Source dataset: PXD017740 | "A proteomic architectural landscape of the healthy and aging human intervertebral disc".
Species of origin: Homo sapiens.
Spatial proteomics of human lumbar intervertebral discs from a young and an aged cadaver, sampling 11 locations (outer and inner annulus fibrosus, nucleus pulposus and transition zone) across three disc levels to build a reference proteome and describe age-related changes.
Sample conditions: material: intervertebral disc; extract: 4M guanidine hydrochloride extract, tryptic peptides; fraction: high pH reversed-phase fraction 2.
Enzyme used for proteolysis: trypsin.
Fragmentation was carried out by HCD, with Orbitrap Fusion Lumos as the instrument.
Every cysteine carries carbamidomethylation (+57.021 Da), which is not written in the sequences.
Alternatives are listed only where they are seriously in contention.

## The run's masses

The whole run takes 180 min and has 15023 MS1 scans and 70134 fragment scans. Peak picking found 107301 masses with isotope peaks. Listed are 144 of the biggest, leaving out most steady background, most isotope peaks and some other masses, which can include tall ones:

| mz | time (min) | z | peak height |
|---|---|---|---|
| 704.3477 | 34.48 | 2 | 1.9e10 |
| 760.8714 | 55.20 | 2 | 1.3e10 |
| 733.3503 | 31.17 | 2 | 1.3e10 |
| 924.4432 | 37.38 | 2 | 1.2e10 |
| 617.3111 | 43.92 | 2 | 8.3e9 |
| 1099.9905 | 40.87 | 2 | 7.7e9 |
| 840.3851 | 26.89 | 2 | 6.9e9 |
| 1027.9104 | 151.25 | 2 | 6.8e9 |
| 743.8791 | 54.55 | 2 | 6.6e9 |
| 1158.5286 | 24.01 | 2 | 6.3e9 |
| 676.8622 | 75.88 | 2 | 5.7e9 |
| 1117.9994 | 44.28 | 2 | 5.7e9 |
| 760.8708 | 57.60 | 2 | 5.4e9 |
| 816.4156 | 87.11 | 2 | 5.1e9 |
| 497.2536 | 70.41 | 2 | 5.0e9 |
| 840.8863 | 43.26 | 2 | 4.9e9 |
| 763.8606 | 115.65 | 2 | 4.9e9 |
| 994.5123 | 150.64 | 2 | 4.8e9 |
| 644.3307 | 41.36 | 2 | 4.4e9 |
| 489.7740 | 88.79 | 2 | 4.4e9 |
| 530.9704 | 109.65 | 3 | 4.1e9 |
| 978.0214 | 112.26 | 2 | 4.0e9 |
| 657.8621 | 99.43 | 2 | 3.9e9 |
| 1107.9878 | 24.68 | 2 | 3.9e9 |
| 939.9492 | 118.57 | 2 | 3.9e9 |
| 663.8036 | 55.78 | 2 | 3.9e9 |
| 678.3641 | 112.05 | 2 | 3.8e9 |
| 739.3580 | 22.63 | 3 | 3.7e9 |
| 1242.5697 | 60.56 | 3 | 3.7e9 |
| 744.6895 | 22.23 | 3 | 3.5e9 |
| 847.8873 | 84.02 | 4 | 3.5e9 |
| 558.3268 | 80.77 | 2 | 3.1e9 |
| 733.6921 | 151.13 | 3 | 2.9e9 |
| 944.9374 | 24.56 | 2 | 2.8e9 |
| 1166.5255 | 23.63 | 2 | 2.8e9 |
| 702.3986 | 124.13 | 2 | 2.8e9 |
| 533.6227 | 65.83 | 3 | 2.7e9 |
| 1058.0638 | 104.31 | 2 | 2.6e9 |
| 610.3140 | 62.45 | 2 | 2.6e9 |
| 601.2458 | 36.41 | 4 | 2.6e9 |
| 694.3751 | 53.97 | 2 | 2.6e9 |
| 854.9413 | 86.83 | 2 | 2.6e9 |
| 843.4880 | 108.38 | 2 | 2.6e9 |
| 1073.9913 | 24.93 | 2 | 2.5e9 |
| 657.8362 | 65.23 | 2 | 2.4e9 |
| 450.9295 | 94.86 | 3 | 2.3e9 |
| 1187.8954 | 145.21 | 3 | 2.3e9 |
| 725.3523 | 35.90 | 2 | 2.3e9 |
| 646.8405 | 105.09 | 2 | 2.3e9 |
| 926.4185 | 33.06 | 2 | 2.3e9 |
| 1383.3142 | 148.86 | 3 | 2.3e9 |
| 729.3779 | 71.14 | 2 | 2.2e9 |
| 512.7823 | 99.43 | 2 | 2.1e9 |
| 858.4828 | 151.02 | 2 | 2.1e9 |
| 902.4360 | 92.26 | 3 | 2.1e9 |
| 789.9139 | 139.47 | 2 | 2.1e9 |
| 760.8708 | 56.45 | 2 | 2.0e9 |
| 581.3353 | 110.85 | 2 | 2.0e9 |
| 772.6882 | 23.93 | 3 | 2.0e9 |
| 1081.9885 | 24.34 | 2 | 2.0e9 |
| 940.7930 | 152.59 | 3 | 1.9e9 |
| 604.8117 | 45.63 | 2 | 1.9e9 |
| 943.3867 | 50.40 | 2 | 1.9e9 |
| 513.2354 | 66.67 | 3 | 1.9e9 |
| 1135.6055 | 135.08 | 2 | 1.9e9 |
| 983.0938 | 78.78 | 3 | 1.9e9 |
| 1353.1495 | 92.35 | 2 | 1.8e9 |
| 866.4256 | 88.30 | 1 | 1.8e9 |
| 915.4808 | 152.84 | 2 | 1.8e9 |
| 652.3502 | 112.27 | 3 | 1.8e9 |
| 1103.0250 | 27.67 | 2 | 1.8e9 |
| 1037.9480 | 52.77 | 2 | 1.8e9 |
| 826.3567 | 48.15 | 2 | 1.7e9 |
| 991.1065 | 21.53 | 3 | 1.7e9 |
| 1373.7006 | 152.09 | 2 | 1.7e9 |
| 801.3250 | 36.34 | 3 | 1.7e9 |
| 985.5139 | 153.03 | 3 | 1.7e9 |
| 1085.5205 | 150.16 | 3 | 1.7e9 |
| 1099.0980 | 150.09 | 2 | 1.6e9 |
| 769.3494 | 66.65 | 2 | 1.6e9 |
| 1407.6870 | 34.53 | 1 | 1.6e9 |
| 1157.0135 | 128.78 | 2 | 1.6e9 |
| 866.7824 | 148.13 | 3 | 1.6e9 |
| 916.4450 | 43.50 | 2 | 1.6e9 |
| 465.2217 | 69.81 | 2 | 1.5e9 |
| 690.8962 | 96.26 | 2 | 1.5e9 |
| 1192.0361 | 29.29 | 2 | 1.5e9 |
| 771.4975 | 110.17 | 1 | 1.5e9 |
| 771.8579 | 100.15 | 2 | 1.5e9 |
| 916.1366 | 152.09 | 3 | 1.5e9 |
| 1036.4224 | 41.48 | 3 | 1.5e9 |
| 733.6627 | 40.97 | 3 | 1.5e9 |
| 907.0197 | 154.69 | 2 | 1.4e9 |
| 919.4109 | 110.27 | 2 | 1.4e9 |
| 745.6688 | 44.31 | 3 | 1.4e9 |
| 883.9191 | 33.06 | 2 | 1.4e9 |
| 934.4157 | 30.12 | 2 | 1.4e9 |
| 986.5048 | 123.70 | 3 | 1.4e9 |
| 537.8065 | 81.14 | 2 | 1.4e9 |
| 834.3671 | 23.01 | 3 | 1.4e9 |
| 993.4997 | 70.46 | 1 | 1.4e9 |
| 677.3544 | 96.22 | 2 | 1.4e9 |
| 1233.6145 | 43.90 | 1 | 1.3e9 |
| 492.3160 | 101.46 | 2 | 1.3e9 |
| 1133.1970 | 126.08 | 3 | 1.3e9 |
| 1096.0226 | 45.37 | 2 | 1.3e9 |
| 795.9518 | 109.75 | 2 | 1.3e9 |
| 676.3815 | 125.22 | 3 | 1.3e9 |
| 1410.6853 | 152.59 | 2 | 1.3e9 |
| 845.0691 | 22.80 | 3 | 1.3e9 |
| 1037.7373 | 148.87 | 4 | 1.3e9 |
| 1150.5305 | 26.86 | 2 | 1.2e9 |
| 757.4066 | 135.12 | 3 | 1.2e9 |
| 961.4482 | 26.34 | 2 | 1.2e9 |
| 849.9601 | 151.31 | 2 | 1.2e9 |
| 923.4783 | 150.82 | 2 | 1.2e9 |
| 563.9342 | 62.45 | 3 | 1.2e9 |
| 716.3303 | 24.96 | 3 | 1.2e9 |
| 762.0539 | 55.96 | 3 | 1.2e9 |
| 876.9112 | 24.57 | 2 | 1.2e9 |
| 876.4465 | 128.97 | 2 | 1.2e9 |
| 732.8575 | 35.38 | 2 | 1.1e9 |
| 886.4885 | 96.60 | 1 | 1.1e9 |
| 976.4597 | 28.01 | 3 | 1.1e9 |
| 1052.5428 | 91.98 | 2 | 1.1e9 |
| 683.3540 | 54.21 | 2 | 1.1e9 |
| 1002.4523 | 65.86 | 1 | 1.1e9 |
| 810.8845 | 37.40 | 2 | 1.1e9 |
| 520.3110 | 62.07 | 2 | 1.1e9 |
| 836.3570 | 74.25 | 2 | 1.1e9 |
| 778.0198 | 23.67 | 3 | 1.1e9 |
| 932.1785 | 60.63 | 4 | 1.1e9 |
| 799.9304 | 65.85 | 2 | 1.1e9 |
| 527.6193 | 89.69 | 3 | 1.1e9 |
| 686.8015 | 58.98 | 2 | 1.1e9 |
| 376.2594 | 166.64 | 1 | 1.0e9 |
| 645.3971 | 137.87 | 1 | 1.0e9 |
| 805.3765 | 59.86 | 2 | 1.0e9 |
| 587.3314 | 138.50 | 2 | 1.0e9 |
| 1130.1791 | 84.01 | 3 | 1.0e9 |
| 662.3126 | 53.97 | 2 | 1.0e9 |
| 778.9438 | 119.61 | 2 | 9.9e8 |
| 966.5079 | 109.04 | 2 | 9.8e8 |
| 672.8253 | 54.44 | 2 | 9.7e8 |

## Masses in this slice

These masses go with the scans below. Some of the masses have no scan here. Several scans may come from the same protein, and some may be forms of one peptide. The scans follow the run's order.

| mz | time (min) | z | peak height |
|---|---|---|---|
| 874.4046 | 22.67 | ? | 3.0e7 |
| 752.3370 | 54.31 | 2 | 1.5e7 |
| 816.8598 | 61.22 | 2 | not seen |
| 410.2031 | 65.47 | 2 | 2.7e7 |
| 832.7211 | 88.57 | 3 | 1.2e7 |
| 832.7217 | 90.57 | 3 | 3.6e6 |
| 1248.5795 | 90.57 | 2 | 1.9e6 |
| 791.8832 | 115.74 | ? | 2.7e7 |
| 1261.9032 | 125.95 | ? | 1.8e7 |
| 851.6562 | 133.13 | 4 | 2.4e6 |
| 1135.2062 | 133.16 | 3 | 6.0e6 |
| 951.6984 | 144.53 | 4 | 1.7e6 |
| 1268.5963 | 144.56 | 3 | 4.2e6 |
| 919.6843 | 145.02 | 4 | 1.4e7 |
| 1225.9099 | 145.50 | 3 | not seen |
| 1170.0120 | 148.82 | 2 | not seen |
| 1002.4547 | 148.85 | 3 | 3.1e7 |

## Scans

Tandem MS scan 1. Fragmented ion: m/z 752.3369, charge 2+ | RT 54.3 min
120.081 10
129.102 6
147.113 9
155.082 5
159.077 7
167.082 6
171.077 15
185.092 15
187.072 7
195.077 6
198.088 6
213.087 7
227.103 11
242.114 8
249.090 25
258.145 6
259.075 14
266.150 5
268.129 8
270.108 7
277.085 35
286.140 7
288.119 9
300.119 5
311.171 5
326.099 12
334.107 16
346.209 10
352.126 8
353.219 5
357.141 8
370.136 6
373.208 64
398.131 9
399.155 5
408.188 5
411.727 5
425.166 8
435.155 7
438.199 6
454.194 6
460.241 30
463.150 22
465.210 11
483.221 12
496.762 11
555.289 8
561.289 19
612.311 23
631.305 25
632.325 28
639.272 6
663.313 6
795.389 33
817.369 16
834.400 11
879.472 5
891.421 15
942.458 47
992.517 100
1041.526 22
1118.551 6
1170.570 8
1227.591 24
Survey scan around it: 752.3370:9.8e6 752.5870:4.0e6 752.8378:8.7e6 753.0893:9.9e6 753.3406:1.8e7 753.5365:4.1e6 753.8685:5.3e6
Matches:
* M[+15.9949]EGEVFYATSPEK 99%
Fragment ions:
| m/z | ion |
|---|---|
| 120.08 | imm(F) |
| 129.10 | y(1)-H2O |
| 147.11 | y(1) |
| 159.08 | EG-CO internal |
| 167.08 | SP-H2O internal |
| 185.09 | SP internal |
| 187.07 | EG internal |
| 213.09 | b(2)-CH4SO |
| 227.10 | PE internal |
| 249.09 | a(2) |
| 258.15 | y(2)-H2O |
| 259.08 | b(2)-H2O |
| 268.13 | GEV-H2O internal |
| 270.11 | b(3)-CH4SO |
| 277.09 | b(2) |
| 286.14 | GEV internal |
| 334.11 | b(3) |
| 373.21 | y(3) |
| 399.16 | b(4)-CH4SO |
| 435.16 | a(4) |
| 460.24 | y(4) |
| 463.15 | b(4) |
| 483.22 | FYAT internal |
| 561.29 | y(5) |
| 632.33 | y(6) |
| 795.39 | y(7) |
| 942.46 | y(8) |
| 1041.53 | y(9) |
| 1170.57 | y(10) |
| 1227.59 | y(11) |

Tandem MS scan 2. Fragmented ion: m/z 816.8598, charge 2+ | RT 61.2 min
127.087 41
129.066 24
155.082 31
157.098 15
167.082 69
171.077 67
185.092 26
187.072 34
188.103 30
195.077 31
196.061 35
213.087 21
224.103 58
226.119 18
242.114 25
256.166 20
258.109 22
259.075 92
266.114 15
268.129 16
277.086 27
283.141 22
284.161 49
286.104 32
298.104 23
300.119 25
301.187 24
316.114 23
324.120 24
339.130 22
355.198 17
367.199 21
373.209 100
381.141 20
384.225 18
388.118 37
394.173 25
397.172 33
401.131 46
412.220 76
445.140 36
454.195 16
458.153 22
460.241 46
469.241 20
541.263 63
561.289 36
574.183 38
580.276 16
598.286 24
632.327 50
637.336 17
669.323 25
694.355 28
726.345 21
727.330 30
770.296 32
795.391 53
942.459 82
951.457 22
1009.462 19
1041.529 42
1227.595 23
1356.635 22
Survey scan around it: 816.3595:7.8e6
Against scan 1, the neutral mass is about 129.05 Da heavier. Shared peaks include that scan's y(3), y(4), y(5), y(6), y(7), y(8), y(9) and y(11).
Matches:
* EM[+15.9949]EGEVFYATSPEK 99%
Fragment ions:
| m/z | ion |
|---|---|
| 213.09 | b(2)-CH4SO |
| 259.08 | b(2)-H2O |
| 277.09 | b(2) |
| 298.10 | EGE-H2O internal |
| 316.11 | EGE internal |
| 355.20 | y(3)-H2O |
| 373.21 | y(3) |
| 388.12 | b(3)-H2O |
| 445.14 | b(4)-H2O |
| 460.24 | y(4) |
| 561.29 | y(5) |
| 574.18 | b(5)-H2O |
| 632.33 | y(6) |
| 795.39 | y(7) |
| 942.46 | y(8) |
| 1041.53 | y(9) |
| 1227.60 | y(11) |
| 1356.64 | y(12) |

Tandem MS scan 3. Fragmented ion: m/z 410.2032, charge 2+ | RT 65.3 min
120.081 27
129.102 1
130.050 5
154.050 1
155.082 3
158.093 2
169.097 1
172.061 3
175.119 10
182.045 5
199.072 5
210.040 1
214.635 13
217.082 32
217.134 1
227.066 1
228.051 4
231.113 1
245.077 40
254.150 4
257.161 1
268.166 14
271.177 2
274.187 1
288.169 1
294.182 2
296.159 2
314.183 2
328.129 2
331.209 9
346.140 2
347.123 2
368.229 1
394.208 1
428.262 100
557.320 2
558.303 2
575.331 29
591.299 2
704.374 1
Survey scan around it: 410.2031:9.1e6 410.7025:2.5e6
Matches:
* DEFPGVR 99%
Fragment ions:
| m/z | ion |
|---|---|
| 120.08 | imm(F) |
| 155.08 | PG internal |
| 158.09 | y(1)-NH3 |
| 175.12 | y(1) |
| 214.64 | y(4)++ |
| 217.08 | a(2) |
| 227.07 | b(2)-H2O |
| 245.08 | b(2) |
| 254.15 | PGV internal |
| 257.16 | y(2)-NH3 |
| 274.19 | y(2) |
| 288.17 | y(5)++ |
| 314.18 | y(3)-NH3 |
| 331.21 | y(3) |
| 428.26 | y(4) |
| 558.30 | y(5)-NH3 |
| 575.33 | y(5) |
| 704.37 | y(6) |

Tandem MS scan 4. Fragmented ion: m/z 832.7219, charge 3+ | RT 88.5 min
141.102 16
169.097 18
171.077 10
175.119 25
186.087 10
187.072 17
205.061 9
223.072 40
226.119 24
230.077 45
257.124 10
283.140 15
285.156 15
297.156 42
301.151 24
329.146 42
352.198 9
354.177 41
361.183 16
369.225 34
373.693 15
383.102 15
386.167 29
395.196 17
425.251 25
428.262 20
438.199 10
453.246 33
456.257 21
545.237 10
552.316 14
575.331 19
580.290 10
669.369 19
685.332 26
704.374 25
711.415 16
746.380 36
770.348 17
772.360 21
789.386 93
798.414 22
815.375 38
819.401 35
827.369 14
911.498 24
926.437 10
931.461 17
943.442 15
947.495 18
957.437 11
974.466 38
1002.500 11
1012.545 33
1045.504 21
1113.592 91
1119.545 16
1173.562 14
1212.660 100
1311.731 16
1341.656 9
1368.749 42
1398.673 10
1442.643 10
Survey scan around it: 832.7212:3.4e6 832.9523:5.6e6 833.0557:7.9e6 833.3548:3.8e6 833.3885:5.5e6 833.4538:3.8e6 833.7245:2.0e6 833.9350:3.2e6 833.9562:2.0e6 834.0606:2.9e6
Matches:
* YPIHTPREGCYGDKDEFPGVR at M+3 90%
Fragment ions:
| m/z | ion |
|---|---|
| 175.12 | y(1) |
| 428.26 | y(4) |
| 575.33 | y(5) |
| 704.37 | y(6) |
| 819.40 | y(7) |
| 947.50 | y(8) |
| 1045.50 | y(9)-NH3 |
| 1119.55 | y(10) |
| 1442.64 | y(12) |

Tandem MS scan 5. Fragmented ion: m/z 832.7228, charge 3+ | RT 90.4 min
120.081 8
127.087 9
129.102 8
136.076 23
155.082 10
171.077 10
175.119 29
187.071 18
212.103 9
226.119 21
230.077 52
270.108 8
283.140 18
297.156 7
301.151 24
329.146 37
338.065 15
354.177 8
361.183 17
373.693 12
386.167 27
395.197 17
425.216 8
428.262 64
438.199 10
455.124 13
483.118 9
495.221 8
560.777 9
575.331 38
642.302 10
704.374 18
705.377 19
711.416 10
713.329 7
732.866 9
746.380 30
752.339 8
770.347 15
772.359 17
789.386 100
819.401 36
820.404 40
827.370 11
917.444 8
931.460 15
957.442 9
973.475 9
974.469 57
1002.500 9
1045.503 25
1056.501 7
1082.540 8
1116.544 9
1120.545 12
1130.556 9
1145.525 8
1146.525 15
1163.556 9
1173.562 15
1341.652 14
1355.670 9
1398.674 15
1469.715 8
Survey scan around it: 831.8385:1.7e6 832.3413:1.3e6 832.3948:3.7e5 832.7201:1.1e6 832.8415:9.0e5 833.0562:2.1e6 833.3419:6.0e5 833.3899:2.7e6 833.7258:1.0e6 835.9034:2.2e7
Matches:
* YPIHTPREGCYGDKDEFPGVR at M+3 85%
Fragment ions:
| m/z | ion |
|---|---|
| 120.08 | imm(F) |
| 136.08 | imm(Y) |
| 175.12 | y(1) |
| 301.15 | GDK internal |
| 428.26 | y(4) |
| 575.33 | y(5) |
| 704.37 | y(6) |
| 705.38 | y(6) isotope |
| 819.40 | y(7) |
| 820.40 | y(7) isotope |
| 1045.50 | y(9)-NH3 |

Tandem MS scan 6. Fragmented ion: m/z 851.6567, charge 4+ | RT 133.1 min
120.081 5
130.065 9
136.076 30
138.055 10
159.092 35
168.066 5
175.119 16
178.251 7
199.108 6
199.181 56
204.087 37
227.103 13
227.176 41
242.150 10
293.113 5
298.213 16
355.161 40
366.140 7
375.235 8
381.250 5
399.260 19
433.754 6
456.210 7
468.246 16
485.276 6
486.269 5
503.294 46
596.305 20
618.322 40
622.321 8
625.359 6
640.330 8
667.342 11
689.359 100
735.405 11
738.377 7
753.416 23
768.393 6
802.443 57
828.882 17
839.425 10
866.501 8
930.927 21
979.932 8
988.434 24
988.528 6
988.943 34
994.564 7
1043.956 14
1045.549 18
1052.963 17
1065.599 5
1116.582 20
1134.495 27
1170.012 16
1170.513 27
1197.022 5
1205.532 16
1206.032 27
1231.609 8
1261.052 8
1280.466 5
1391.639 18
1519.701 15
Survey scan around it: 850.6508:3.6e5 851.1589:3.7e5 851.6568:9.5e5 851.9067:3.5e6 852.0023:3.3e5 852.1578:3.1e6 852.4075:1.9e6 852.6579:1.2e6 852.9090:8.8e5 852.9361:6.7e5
Matches:
* IIATPEQLQAAYEDGFHQCDAGWLADQTVR 99%
Fragment ions:
| m/z | ion |
|---|---|
| 120.08 | imm(F) |
| 136.08 | imm(Y) |
| 159.09 | imm(W) |
| 175.12 | y(1) |
| 199.11 | TP internal |
| 199.18 | a(2) |
| 227.10 | PE internal |
| 227.18 | b(2) |
| 242.15 | QL internal |
| 293.11 | YE internal |
| 298.21 | b(3) |
| 355.16 | PEQ internal |
| 375.24 | y(3) |
| 381.25 | b(4)-H2O |
| 399.26 | b(4) |
| 456.21 | TPEQ internal |
| 468.25 | PEQL internal |
| 486.27 | y(4)-NH3 |
| 503.29 | y(4) |
| 596.31 | PEQLQ internal |
| 618.32 | y(5) |
| 625.36 | b(6) |
| 667.34 | PEQLQA internal |
| 689.36 | y(6) |
| 735.41 | b(7)-H2O |
| 753.42 | b(7) |
| 802.44 | y(7) |
| 828.88 | y(14)++ |
| 866.50 | b(8) |
| 930.93 | y(16)++ |
| 979.93 | y(17)-NH3++ |
| 988.43 | y(17)++ |
| 988.53 | y(8) |
| 988.94 | y(17)++ isotope |
| 994.56 | b(9) |
| 1043.96 | y(18)-H2O++ |
| 1045.55 | y(9) |
| 1052.96 | y(18)++ |
| 1065.60 | b(10) |
| 1116.58 | y(10) |
| 1134.50 | y(19)++ |
| 1170.01 | y(20)++ |
| 1170.51 | y(20)++ isotope |
| 1197.02 | y(21)-NH3++ |
| 1205.53 | y(21)++ |
| 1206.03 | y(21)++ isotope |
| 1231.61 | y(11) |
| 1261.05 | y(22)-NH3++ |
| 1391.64 | y(12) |
| 1519.70 | y(13) |

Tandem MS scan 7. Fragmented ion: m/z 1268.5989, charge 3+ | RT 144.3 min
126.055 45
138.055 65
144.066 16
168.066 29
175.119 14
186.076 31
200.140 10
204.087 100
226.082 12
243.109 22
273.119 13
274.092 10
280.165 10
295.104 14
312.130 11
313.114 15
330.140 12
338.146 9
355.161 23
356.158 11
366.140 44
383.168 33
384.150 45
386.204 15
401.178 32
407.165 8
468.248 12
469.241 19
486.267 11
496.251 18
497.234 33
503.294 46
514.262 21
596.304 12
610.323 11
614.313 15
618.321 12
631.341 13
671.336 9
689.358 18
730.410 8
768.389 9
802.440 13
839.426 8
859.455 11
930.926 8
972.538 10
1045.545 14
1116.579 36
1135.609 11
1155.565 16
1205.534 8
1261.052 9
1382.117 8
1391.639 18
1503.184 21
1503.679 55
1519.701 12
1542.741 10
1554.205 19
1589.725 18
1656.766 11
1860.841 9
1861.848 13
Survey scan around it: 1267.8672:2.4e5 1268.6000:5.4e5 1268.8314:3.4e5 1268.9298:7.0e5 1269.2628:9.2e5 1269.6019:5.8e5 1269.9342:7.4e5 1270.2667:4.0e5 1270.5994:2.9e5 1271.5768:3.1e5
Compared with scan 6, the neutral mass is about 400.18 Da heavier. Shared peaks include that scan's y(6), y(7), y(9), y(10), y(12), y(13), y(16)++ and y(21)++.
Matches:
* QNSAIIATPEQLQAAYEDGFHQCDAGWLADQTVR 99%
Fragment ions:
| m/z | ion |
|---|---|
| 175.12 | y(1) |
| 226.08 | b(2)-NH3 |
| 243.11 | b(2) |
| 273.12 | NSA internal |
| 312.13 | b(3)-H2O |
| 313.11 | b(3)-NH3 |
| 330.14 | b(3) |
| 355.16 | PEQ internal |
| 383.17 | b(4)-H2O |
| 384.15 | b(4)-NH3 |
| 386.20 | NSAI internal |
| 401.18 | b(4) |
| 468.25 | PEQL internal |
| 486.27 | y(4)-NH3 |
| 496.25 | b(5)-H2O |
| 497.23 | b(5)-NH3 |
| 503.29 | y(4) |
| 514.26 | b(5) |
| 596.30 | PEQLQ internal |
| 610.32 | b(6)-NH3 |
| 618.32 | y(5) |
| 689.36 | y(6) |
| 802.44 | y(7) |
| 930.93 | y(16)++ |
| 1045.55 | y(9) |
| 1116.58 | y(10) |
| 1205.53 | y(21)++ |
| 1261.05 | y(22)-NH3++ |
| 1391.64 | y(12) |
| 1503.18 | y(26)++ |
| 1503.68 | y(26)++ isotope |
| 1519.70 | y(13) |
| 1656.77 | y(14) |
| 1860.84 | y(16) |
| 1861.85 | y(16) isotope |

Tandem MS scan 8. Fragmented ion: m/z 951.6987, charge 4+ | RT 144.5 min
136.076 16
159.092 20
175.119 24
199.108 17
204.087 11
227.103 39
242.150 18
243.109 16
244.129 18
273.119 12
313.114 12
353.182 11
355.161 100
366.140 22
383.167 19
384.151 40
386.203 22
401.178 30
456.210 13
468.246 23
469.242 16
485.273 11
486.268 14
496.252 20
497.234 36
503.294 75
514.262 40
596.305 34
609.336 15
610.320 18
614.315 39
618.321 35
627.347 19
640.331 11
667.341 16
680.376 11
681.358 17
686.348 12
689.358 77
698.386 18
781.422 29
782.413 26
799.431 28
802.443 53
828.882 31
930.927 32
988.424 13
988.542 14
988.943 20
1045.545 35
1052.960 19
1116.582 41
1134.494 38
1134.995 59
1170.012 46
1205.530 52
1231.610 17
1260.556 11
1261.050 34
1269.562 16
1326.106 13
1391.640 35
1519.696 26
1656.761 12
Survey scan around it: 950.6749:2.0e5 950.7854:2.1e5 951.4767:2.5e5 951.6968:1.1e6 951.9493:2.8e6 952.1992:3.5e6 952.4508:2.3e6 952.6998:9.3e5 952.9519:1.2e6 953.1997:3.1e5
The same neutral mass as scan 7, at another charge and at about the same time. Recurring here: that scan's y(7), y(9), y(10), y(12), y(13), y(14), y(16)++ and y(21)++.
Matches:
* QNSAIIATPEQLQAAYEDGFHQCDAGWLADQTVR 99%
Fragment ions:
| m/z | ion |
|---|---|
| 136.08 | imm(Y) |
| 159.09 | imm(W) |
| 175.12 | y(1) |
| 199.11 | TP internal |
| 227.10 | PE internal |
| 242.15 | QL internal |
| 243.11 | b(2) |
| 273.12 | NSA internal |
| 313.11 | b(3)-NH3 |
| 355.16 | PEQ internal |
| 383.17 | b(4)-H2O |
| 384.15 | b(4)-NH3 |
| 386.20 | NSAI internal |
| 401.18 | b(4) |
| 456.21 | TPEQ internal |
| 468.25 | PEQL internal |
| 486.27 | y(4)-NH3 |
| 496.25 | b(5)-H2O |
| 497.23 | b(5)-NH3 |
| 503.29 | y(4) |
| 514.26 | b(5) |
| 596.31 | PEQLQ internal |
| 609.34 | b(6)-H2O |
| 610.32 | b(6)-NH3 |
| 618.32 | y(5) |
| 627.35 | b(6) |
| 667.34 | PEQLQA internal |
| 680.38 | b(7)-H2O |
| 681.36 | b(7)-NH3 |
| 689.36 | y(6) |
| 698.39 | b(7) |
| 781.42 | b(8)-H2O |
| 782.41 | b(8)-NH3 |
| 799.43 | b(8) |
| 802.44 | y(7) |
| 828.88 | y(14)++ |
| 930.93 | y(16)++ |
| 1045.55 | y(9) |
| 1052.96 | y(18)++ |
| 1116.58 | y(10) |
| 1134.49 | y(19)++ |
| 1135.00 | y(19)++ isotope |
| 1170.01 | y(20)++ |
| 1205.53 | y(21)++ |
| 1231.61 | y(11) |
| 1260.56 | y(22)-H2O++ |
| 1261.05 | y(22)-NH3++ |
| 1269.56 | y(22)++ |
| 1326.11 | y(23)++ |
| 1391.64 | y(12) |
| 1519.70 | y(13) |
| 1656.76 | y(14) |

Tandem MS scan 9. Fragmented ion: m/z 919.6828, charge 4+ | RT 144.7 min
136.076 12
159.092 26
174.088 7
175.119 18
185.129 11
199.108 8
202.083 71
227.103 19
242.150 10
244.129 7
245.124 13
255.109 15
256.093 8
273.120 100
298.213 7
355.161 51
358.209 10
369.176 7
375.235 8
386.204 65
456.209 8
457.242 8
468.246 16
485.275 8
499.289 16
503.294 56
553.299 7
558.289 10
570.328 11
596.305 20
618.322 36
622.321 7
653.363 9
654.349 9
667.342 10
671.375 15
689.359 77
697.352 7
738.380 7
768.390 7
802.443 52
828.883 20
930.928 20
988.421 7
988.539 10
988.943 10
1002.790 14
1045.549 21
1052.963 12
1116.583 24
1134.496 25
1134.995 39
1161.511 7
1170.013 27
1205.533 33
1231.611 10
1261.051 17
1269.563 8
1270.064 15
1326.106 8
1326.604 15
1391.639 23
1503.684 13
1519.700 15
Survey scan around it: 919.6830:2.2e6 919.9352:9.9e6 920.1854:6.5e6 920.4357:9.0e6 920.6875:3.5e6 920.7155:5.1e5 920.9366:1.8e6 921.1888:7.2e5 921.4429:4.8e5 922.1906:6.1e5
Relative to scan 8, this peptide measures about 128.06 Da lighter. Shared peaks include that scan's y(14)++, y(16)++, y(18)++, y(19)++, y(20)++, y(21)++, y(22)++ and y(23)++. Shifted by that mass: that scan's b(4) to 273.12 (b(3) here), b(5) to 386.20 (b(4) here), b(6) to 499.29 (b(5) here), b(7) to 570.33 (b(6) here), b(8) to 671.38 (b(7) here).
Matches:
* NSAIIATPEQLQAAYEDGFHQCDAGWLADQTVR 99%
Fragment ions:
| m/z | ion |
|---|---|
| 136.08 | imm(Y) |
| 159.09 | imm(W) |
| 174.09 | a(2) |
| 175.12 | y(1) |
| 185.13 | AI internal |
| 199.11 | TP internal |
| 202.08 | b(2) |
| 227.10 | PE internal |
| 242.15 | QL internal |
| 245.12 | a(3) |
| 255.11 | b(3)-H2O |
| 256.09 | b(3)-NH3 |
| 273.12 | b(3) |
| 298.21 | AII internal |
| 355.16 | PEQ internal |
| 358.21 | y(3)-NH3 |
| 369.18 | b(4)-NH3 |
| 375.24 | y(3) |
| 386.20 | b(4) |
| 456.21 | TPEQ internal |
| 468.25 | PEQL internal |
| 499.29 | b(5) |
| 503.29 | y(4) |
| 553.30 | b(6)-NH3 |
| 570.33 | b(6) |
| 596.31 | PEQLQ internal |
| 618.32 | y(5) |
| 653.36 | b(7)-H2O |
| 654.35 | b(7)-NH3 |
| 667.34 | PEQLQA internal |
| 671.38 | b(7) |
| 689.36 | y(6) |
| 802.44 | y(7) |
| 828.88 | y(14)++ |
| 930.93 | y(16)++ |
| 1045.55 | y(9) |
| 1052.96 | y(18)++ |
| 1116.58 | y(10) |
| 1134.50 | y(19)++ |
| 1135.00 | y(19)++ isotope |
| 1170.01 | y(20)++ |
| 1205.53 | y(21)++ |
| 1231.61 | y(11) |
| 1261.05 | y(22)-NH3++ |
| 1269.56 | y(22)++ |
| 1270.06 | y(22)++ isotope |
| 1326.11 | y(23)++ |
| 1326.60 | y(23)++ isotope |
| 1391.64 | y(12) |
| 1519.70 | y(13) |

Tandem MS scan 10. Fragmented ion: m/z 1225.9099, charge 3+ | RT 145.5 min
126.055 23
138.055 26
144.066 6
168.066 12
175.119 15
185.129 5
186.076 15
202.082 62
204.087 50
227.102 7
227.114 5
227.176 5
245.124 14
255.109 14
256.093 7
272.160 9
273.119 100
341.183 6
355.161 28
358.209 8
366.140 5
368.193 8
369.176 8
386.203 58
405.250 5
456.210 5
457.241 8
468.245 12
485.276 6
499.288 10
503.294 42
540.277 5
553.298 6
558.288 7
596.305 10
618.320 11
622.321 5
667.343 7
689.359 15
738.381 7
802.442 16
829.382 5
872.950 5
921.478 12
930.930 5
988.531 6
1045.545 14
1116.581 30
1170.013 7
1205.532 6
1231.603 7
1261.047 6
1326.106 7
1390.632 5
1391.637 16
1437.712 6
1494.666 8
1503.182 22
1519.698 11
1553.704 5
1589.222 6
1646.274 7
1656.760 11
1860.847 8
Same neutral mass as scan 9, in a different charge state. Recurring here: that scan's y(10), y(11), y(12), y(13), y(16)++, y(20)++, y(21)++ and y(23)++.
Matches:
* NSAIIATPEQLQAAYEDGFHQCDAGWLADQTVR 99%
Fragment ions:
| m/z | ion |
|---|---|
| 175.12 | y(1) |
| 185.13 | AI internal |
| 202.08 | b(2) |
| 227.10 | PE internal |
| 227.18 | II internal |
| 245.12 | a(3) |
| 255.11 | b(3)-H2O |
| 256.09 | b(3)-NH3 |
| 272.16 | SAI internal |
| 273.12 | b(3) |
| 355.16 | PEQ internal |
| 358.21 | y(3)-NH3 |
| 368.19 | b(4)-H2O |
| 369.18 | b(4)-NH3 |
| 386.20 | b(4) |
| 456.21 | TPEQ internal |
| 468.25 | PEQL internal |
| 499.29 | b(5) |
| 503.29 | y(4) |
| 553.30 | b(6)-NH3 |
| 596.31 | PEQLQ internal |
| 618.32 | y(5) |
| 667.34 | PEQLQA internal |
| 689.36 | y(6) |
| 802.44 | y(7) |
| 930.93 | y(16)++ |
| 988.53 | y(8) |
| 1045.55 | y(9) |
| 1116.58 | y(10) |
| 1170.01 | y(20)++ |
| 1205.53 | y(21)++ |
| 1231.60 | y(11) |
| 1261.05 | y(22)-NH3++ |
| 1326.11 | y(23)++ |
| 1391.64 | y(12) |
| 1494.67 | y(26)-NH3++ |
| 1503.18 | y(26)++ |
| 1519.70 | y(13) |
| 1553.70 | y(27)++ |
| 1589.22 | y(28)++ |
| 1656.76 | y(14) |
| 1860.85 | y(16) |

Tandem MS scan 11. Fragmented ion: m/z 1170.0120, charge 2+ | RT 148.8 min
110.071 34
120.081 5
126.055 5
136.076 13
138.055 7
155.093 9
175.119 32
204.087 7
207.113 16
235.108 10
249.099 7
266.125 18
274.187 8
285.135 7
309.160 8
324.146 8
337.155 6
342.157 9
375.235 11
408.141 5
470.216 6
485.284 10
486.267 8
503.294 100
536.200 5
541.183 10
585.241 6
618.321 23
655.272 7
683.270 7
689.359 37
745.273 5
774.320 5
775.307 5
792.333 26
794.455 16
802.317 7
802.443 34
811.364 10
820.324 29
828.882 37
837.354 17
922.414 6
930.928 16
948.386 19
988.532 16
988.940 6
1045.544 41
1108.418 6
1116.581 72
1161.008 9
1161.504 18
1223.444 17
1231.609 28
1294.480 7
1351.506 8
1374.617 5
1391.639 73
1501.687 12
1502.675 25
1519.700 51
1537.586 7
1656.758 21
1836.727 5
Compared with scan 6, the neutral mass is about 1064.59 Da lighter. Recurring here: scan 6's y(7), y(9), y(10), y(11), y(12), y(13), y(14)++ and y(16)++.
Matches:
* AYEDGFHQCDAGWLADQTVR 99%
Fragment ions:
| m/z | ion |
|---|---|
| 110.07 | imm(H) |
| 120.08 | imm(F) |
| 136.08 | imm(Y) |
| 175.12 | y(1) |
| 207.11 | a(2) |
| 235.11 | b(2) |
| 266.13 | HQ internal |
| 274.19 | y(2) |
| 285.14 | FH internal |
| 342.16 | GFH internal |
| 375.24 | y(3) |
| 408.14 | YED internal |
| 470.22 | GFHQ internal |
| 485.28 | y(4)-H2O |
| 486.27 | y(4)-NH3 |
| 503.29 | y(4) |
| 536.20 | b(5) |
| 541.18 | HQCD internal |
| 618.32 | y(5) |
| 655.27 | a(6) |
| 683.27 | b(6) |
| 689.36 | y(6) |
| 792.33 | a(7) |
| 802.32 | b(7)-H2O |
| 802.44 | y(7) |
| 820.32 | b(7) |
| 828.88 | y(14)++ |
| 922.41 | y(16)-NH3++ |
| 930.93 | y(16)++ |
| 948.39 | b(8) |
| 1045.54 | y(9) |
| 1108.42 | b(9) |
| 1116.58 | y(10) |
| 1161.01 | p-H2O++ |
| 1161.50 | p-NH3++ |
| 1223.44 | b(10) |
| 1231.61 | y(11) |
| 1294.48 | b(11) |
| 1351.51 | b(12) |
| 1374.62 | y(12)-NH3 |
| 1391.64 | y(12) |
| 1501.69 | y(13)-H2O |
| 1502.68 | y(13)-NH3 |
| 1519.70 | y(13) |
| 1537.59 | b(13) |
| 1656.76 | y(14) |
| 1836.73 | b(16) |

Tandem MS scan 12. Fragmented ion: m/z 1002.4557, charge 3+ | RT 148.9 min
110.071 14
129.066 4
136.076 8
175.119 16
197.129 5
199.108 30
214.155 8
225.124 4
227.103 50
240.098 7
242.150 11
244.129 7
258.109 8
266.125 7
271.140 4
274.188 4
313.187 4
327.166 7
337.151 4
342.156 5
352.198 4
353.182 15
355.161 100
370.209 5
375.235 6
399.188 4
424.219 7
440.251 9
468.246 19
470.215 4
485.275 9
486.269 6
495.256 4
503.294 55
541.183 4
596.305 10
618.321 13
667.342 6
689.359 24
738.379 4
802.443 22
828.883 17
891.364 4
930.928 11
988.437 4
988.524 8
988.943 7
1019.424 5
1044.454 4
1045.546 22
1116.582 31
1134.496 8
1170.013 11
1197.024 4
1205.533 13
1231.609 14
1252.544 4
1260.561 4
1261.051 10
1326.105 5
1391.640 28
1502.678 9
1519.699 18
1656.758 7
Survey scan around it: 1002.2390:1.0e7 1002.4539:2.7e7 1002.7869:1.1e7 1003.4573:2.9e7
Compared with scan 6, the neutral mass is about 398.25 Da lighter. Shared peaks include scan 6's y(12), y(13), y(14)++, y(16)++, y(17)++, y(19)++, y(20)++ and y(21)++. Moved by the same mass: scan 6's b(6) to 227.10 (b(2) here), b(7) to 355.16 (b(3) here), b(8) to 468.25 (b(4) here), b(9) to 596.31 (b(5) here), b(10) to 667.34 (b(6) here).
Matches:
* PEQLQAAYEDGFHQCDAGWLADQTVR 99%
Fragment ions:
| m/z | ion |
|---|---|
| 110.07 | imm(H) |
| 129.07 | AG internal |
| 136.08 | imm(Y) |
| 175.12 | y(1) |
| 199.11 | a(2) |
| 214.16 | QL-CO internal |
| 227.10 | b(2) |
| 240.10 | EQ-H2O internal |
| 242.15 | QL internal |
| 258.11 | EQ internal |
| 266.13 | HQ internal |
| 271.14 | QAA internal |
| 274.19 | y(2) |
| 313.19 | LQA internal |
| 327.17 | a(3) |
| 337.15 | b(3)-H2O |
| 342.16 | GFH internal |
| 355.16 | b(3) |
| 370.21 | QLQ internal |
| 375.24 | y(3) |
| 440.25 | a(4) |
| 468.25 | b(4) |
| 470.22 | GFHQ internal |
| 486.27 | y(4)-NH3 |
| 503.29 | y(4) |
| 541.18 | HQCD internal |
| 596.31 | b(5) |
| 618.32 | y(5) |
| 667.34 | b(6) |
| 689.36 | y(6) |
| 738.38 | b(7) |
| 802.44 | y(7) |
| 828.88 | y(14)++ |
| 930.93 | y(16)++ |
| 988.44 | y(17)++ |
| 988.52 | y(8) |
| 988.94 | y(17)++ isotope |
| 1044.45 | y(18)-NH3++ |
| 1045.55 | y(9) |
| 1116.58 | y(10) |
| 1134.50 | y(19)++ |
| 1170.01 | y(20)++ |
| 1197.02 | y(21)-NH3++ |
| 1205.53 | y(21)++ |
| 1231.61 | y(11) |
| 1260.56 | y(22)-H2O++ |
| 1261.05 | y(22)-NH3++ |
| 1326.11 | y(23)++ |
| 1391.64 | y(12) |
| 1502.68 | y(13)-NH3 |
| 1519.70 | y(13) |
| 1656.76 | y(14) |

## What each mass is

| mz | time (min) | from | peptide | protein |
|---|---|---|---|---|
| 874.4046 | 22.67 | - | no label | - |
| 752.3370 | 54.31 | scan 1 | M[+15.9949]EGEVFYATSPEK | ACAN |
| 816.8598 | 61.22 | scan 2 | EM[+15.9949]EGEVFYATSPEK | ACAN |
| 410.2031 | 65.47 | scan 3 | DEFPGVR | ACAN |
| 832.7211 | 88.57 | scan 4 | YPIHTPREGCYGDKDEFPGVR at M+3 | ACAN |
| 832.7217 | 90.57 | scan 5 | YPIHTPREGCYGDKDEFPGVR at M+3 | ACAN |
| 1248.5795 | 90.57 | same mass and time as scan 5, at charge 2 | YPIHTPREGCYGDKDEFPGVR at M+3 | ACAN |
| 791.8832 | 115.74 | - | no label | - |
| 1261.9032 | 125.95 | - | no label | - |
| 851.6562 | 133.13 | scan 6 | IIATPEQLQAAYEDGFHQCDAGWLADQTVR | ACAN |
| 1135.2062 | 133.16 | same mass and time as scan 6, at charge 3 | IIATPEQLQAAYEDGFHQCDAGWLADQTVR | ACAN |
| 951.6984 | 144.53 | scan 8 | QNSAIIATPEQLQAAYEDGFHQCDAGWLADQTVR | ACAN |
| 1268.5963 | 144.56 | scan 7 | QNSAIIATPEQLQAAYEDGFHQCDAGWLADQTVR | ACAN |
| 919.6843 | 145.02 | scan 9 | NSAIIATPEQLQAAYEDGFHQCDAGWLADQTVR | ACAN |
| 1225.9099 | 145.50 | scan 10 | NSAIIATPEQLQAAYEDGFHQCDAGWLADQTVR | ACAN |
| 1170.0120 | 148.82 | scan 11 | AYEDGFHQCDAGWLADQTVR | ACAN |
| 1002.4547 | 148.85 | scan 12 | PEQLQAAYEDGFHQCDAGWLADQTVR | ACAN |

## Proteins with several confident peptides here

- Scans 1, 2, 3, 4, 5, 6, 7, 8, 9, 10, 11 and 12: 9 peptides of Aggrecan core protein (ACAN, P16112). These scans cover residues 177-231 and 250-263 of its 2530 residues.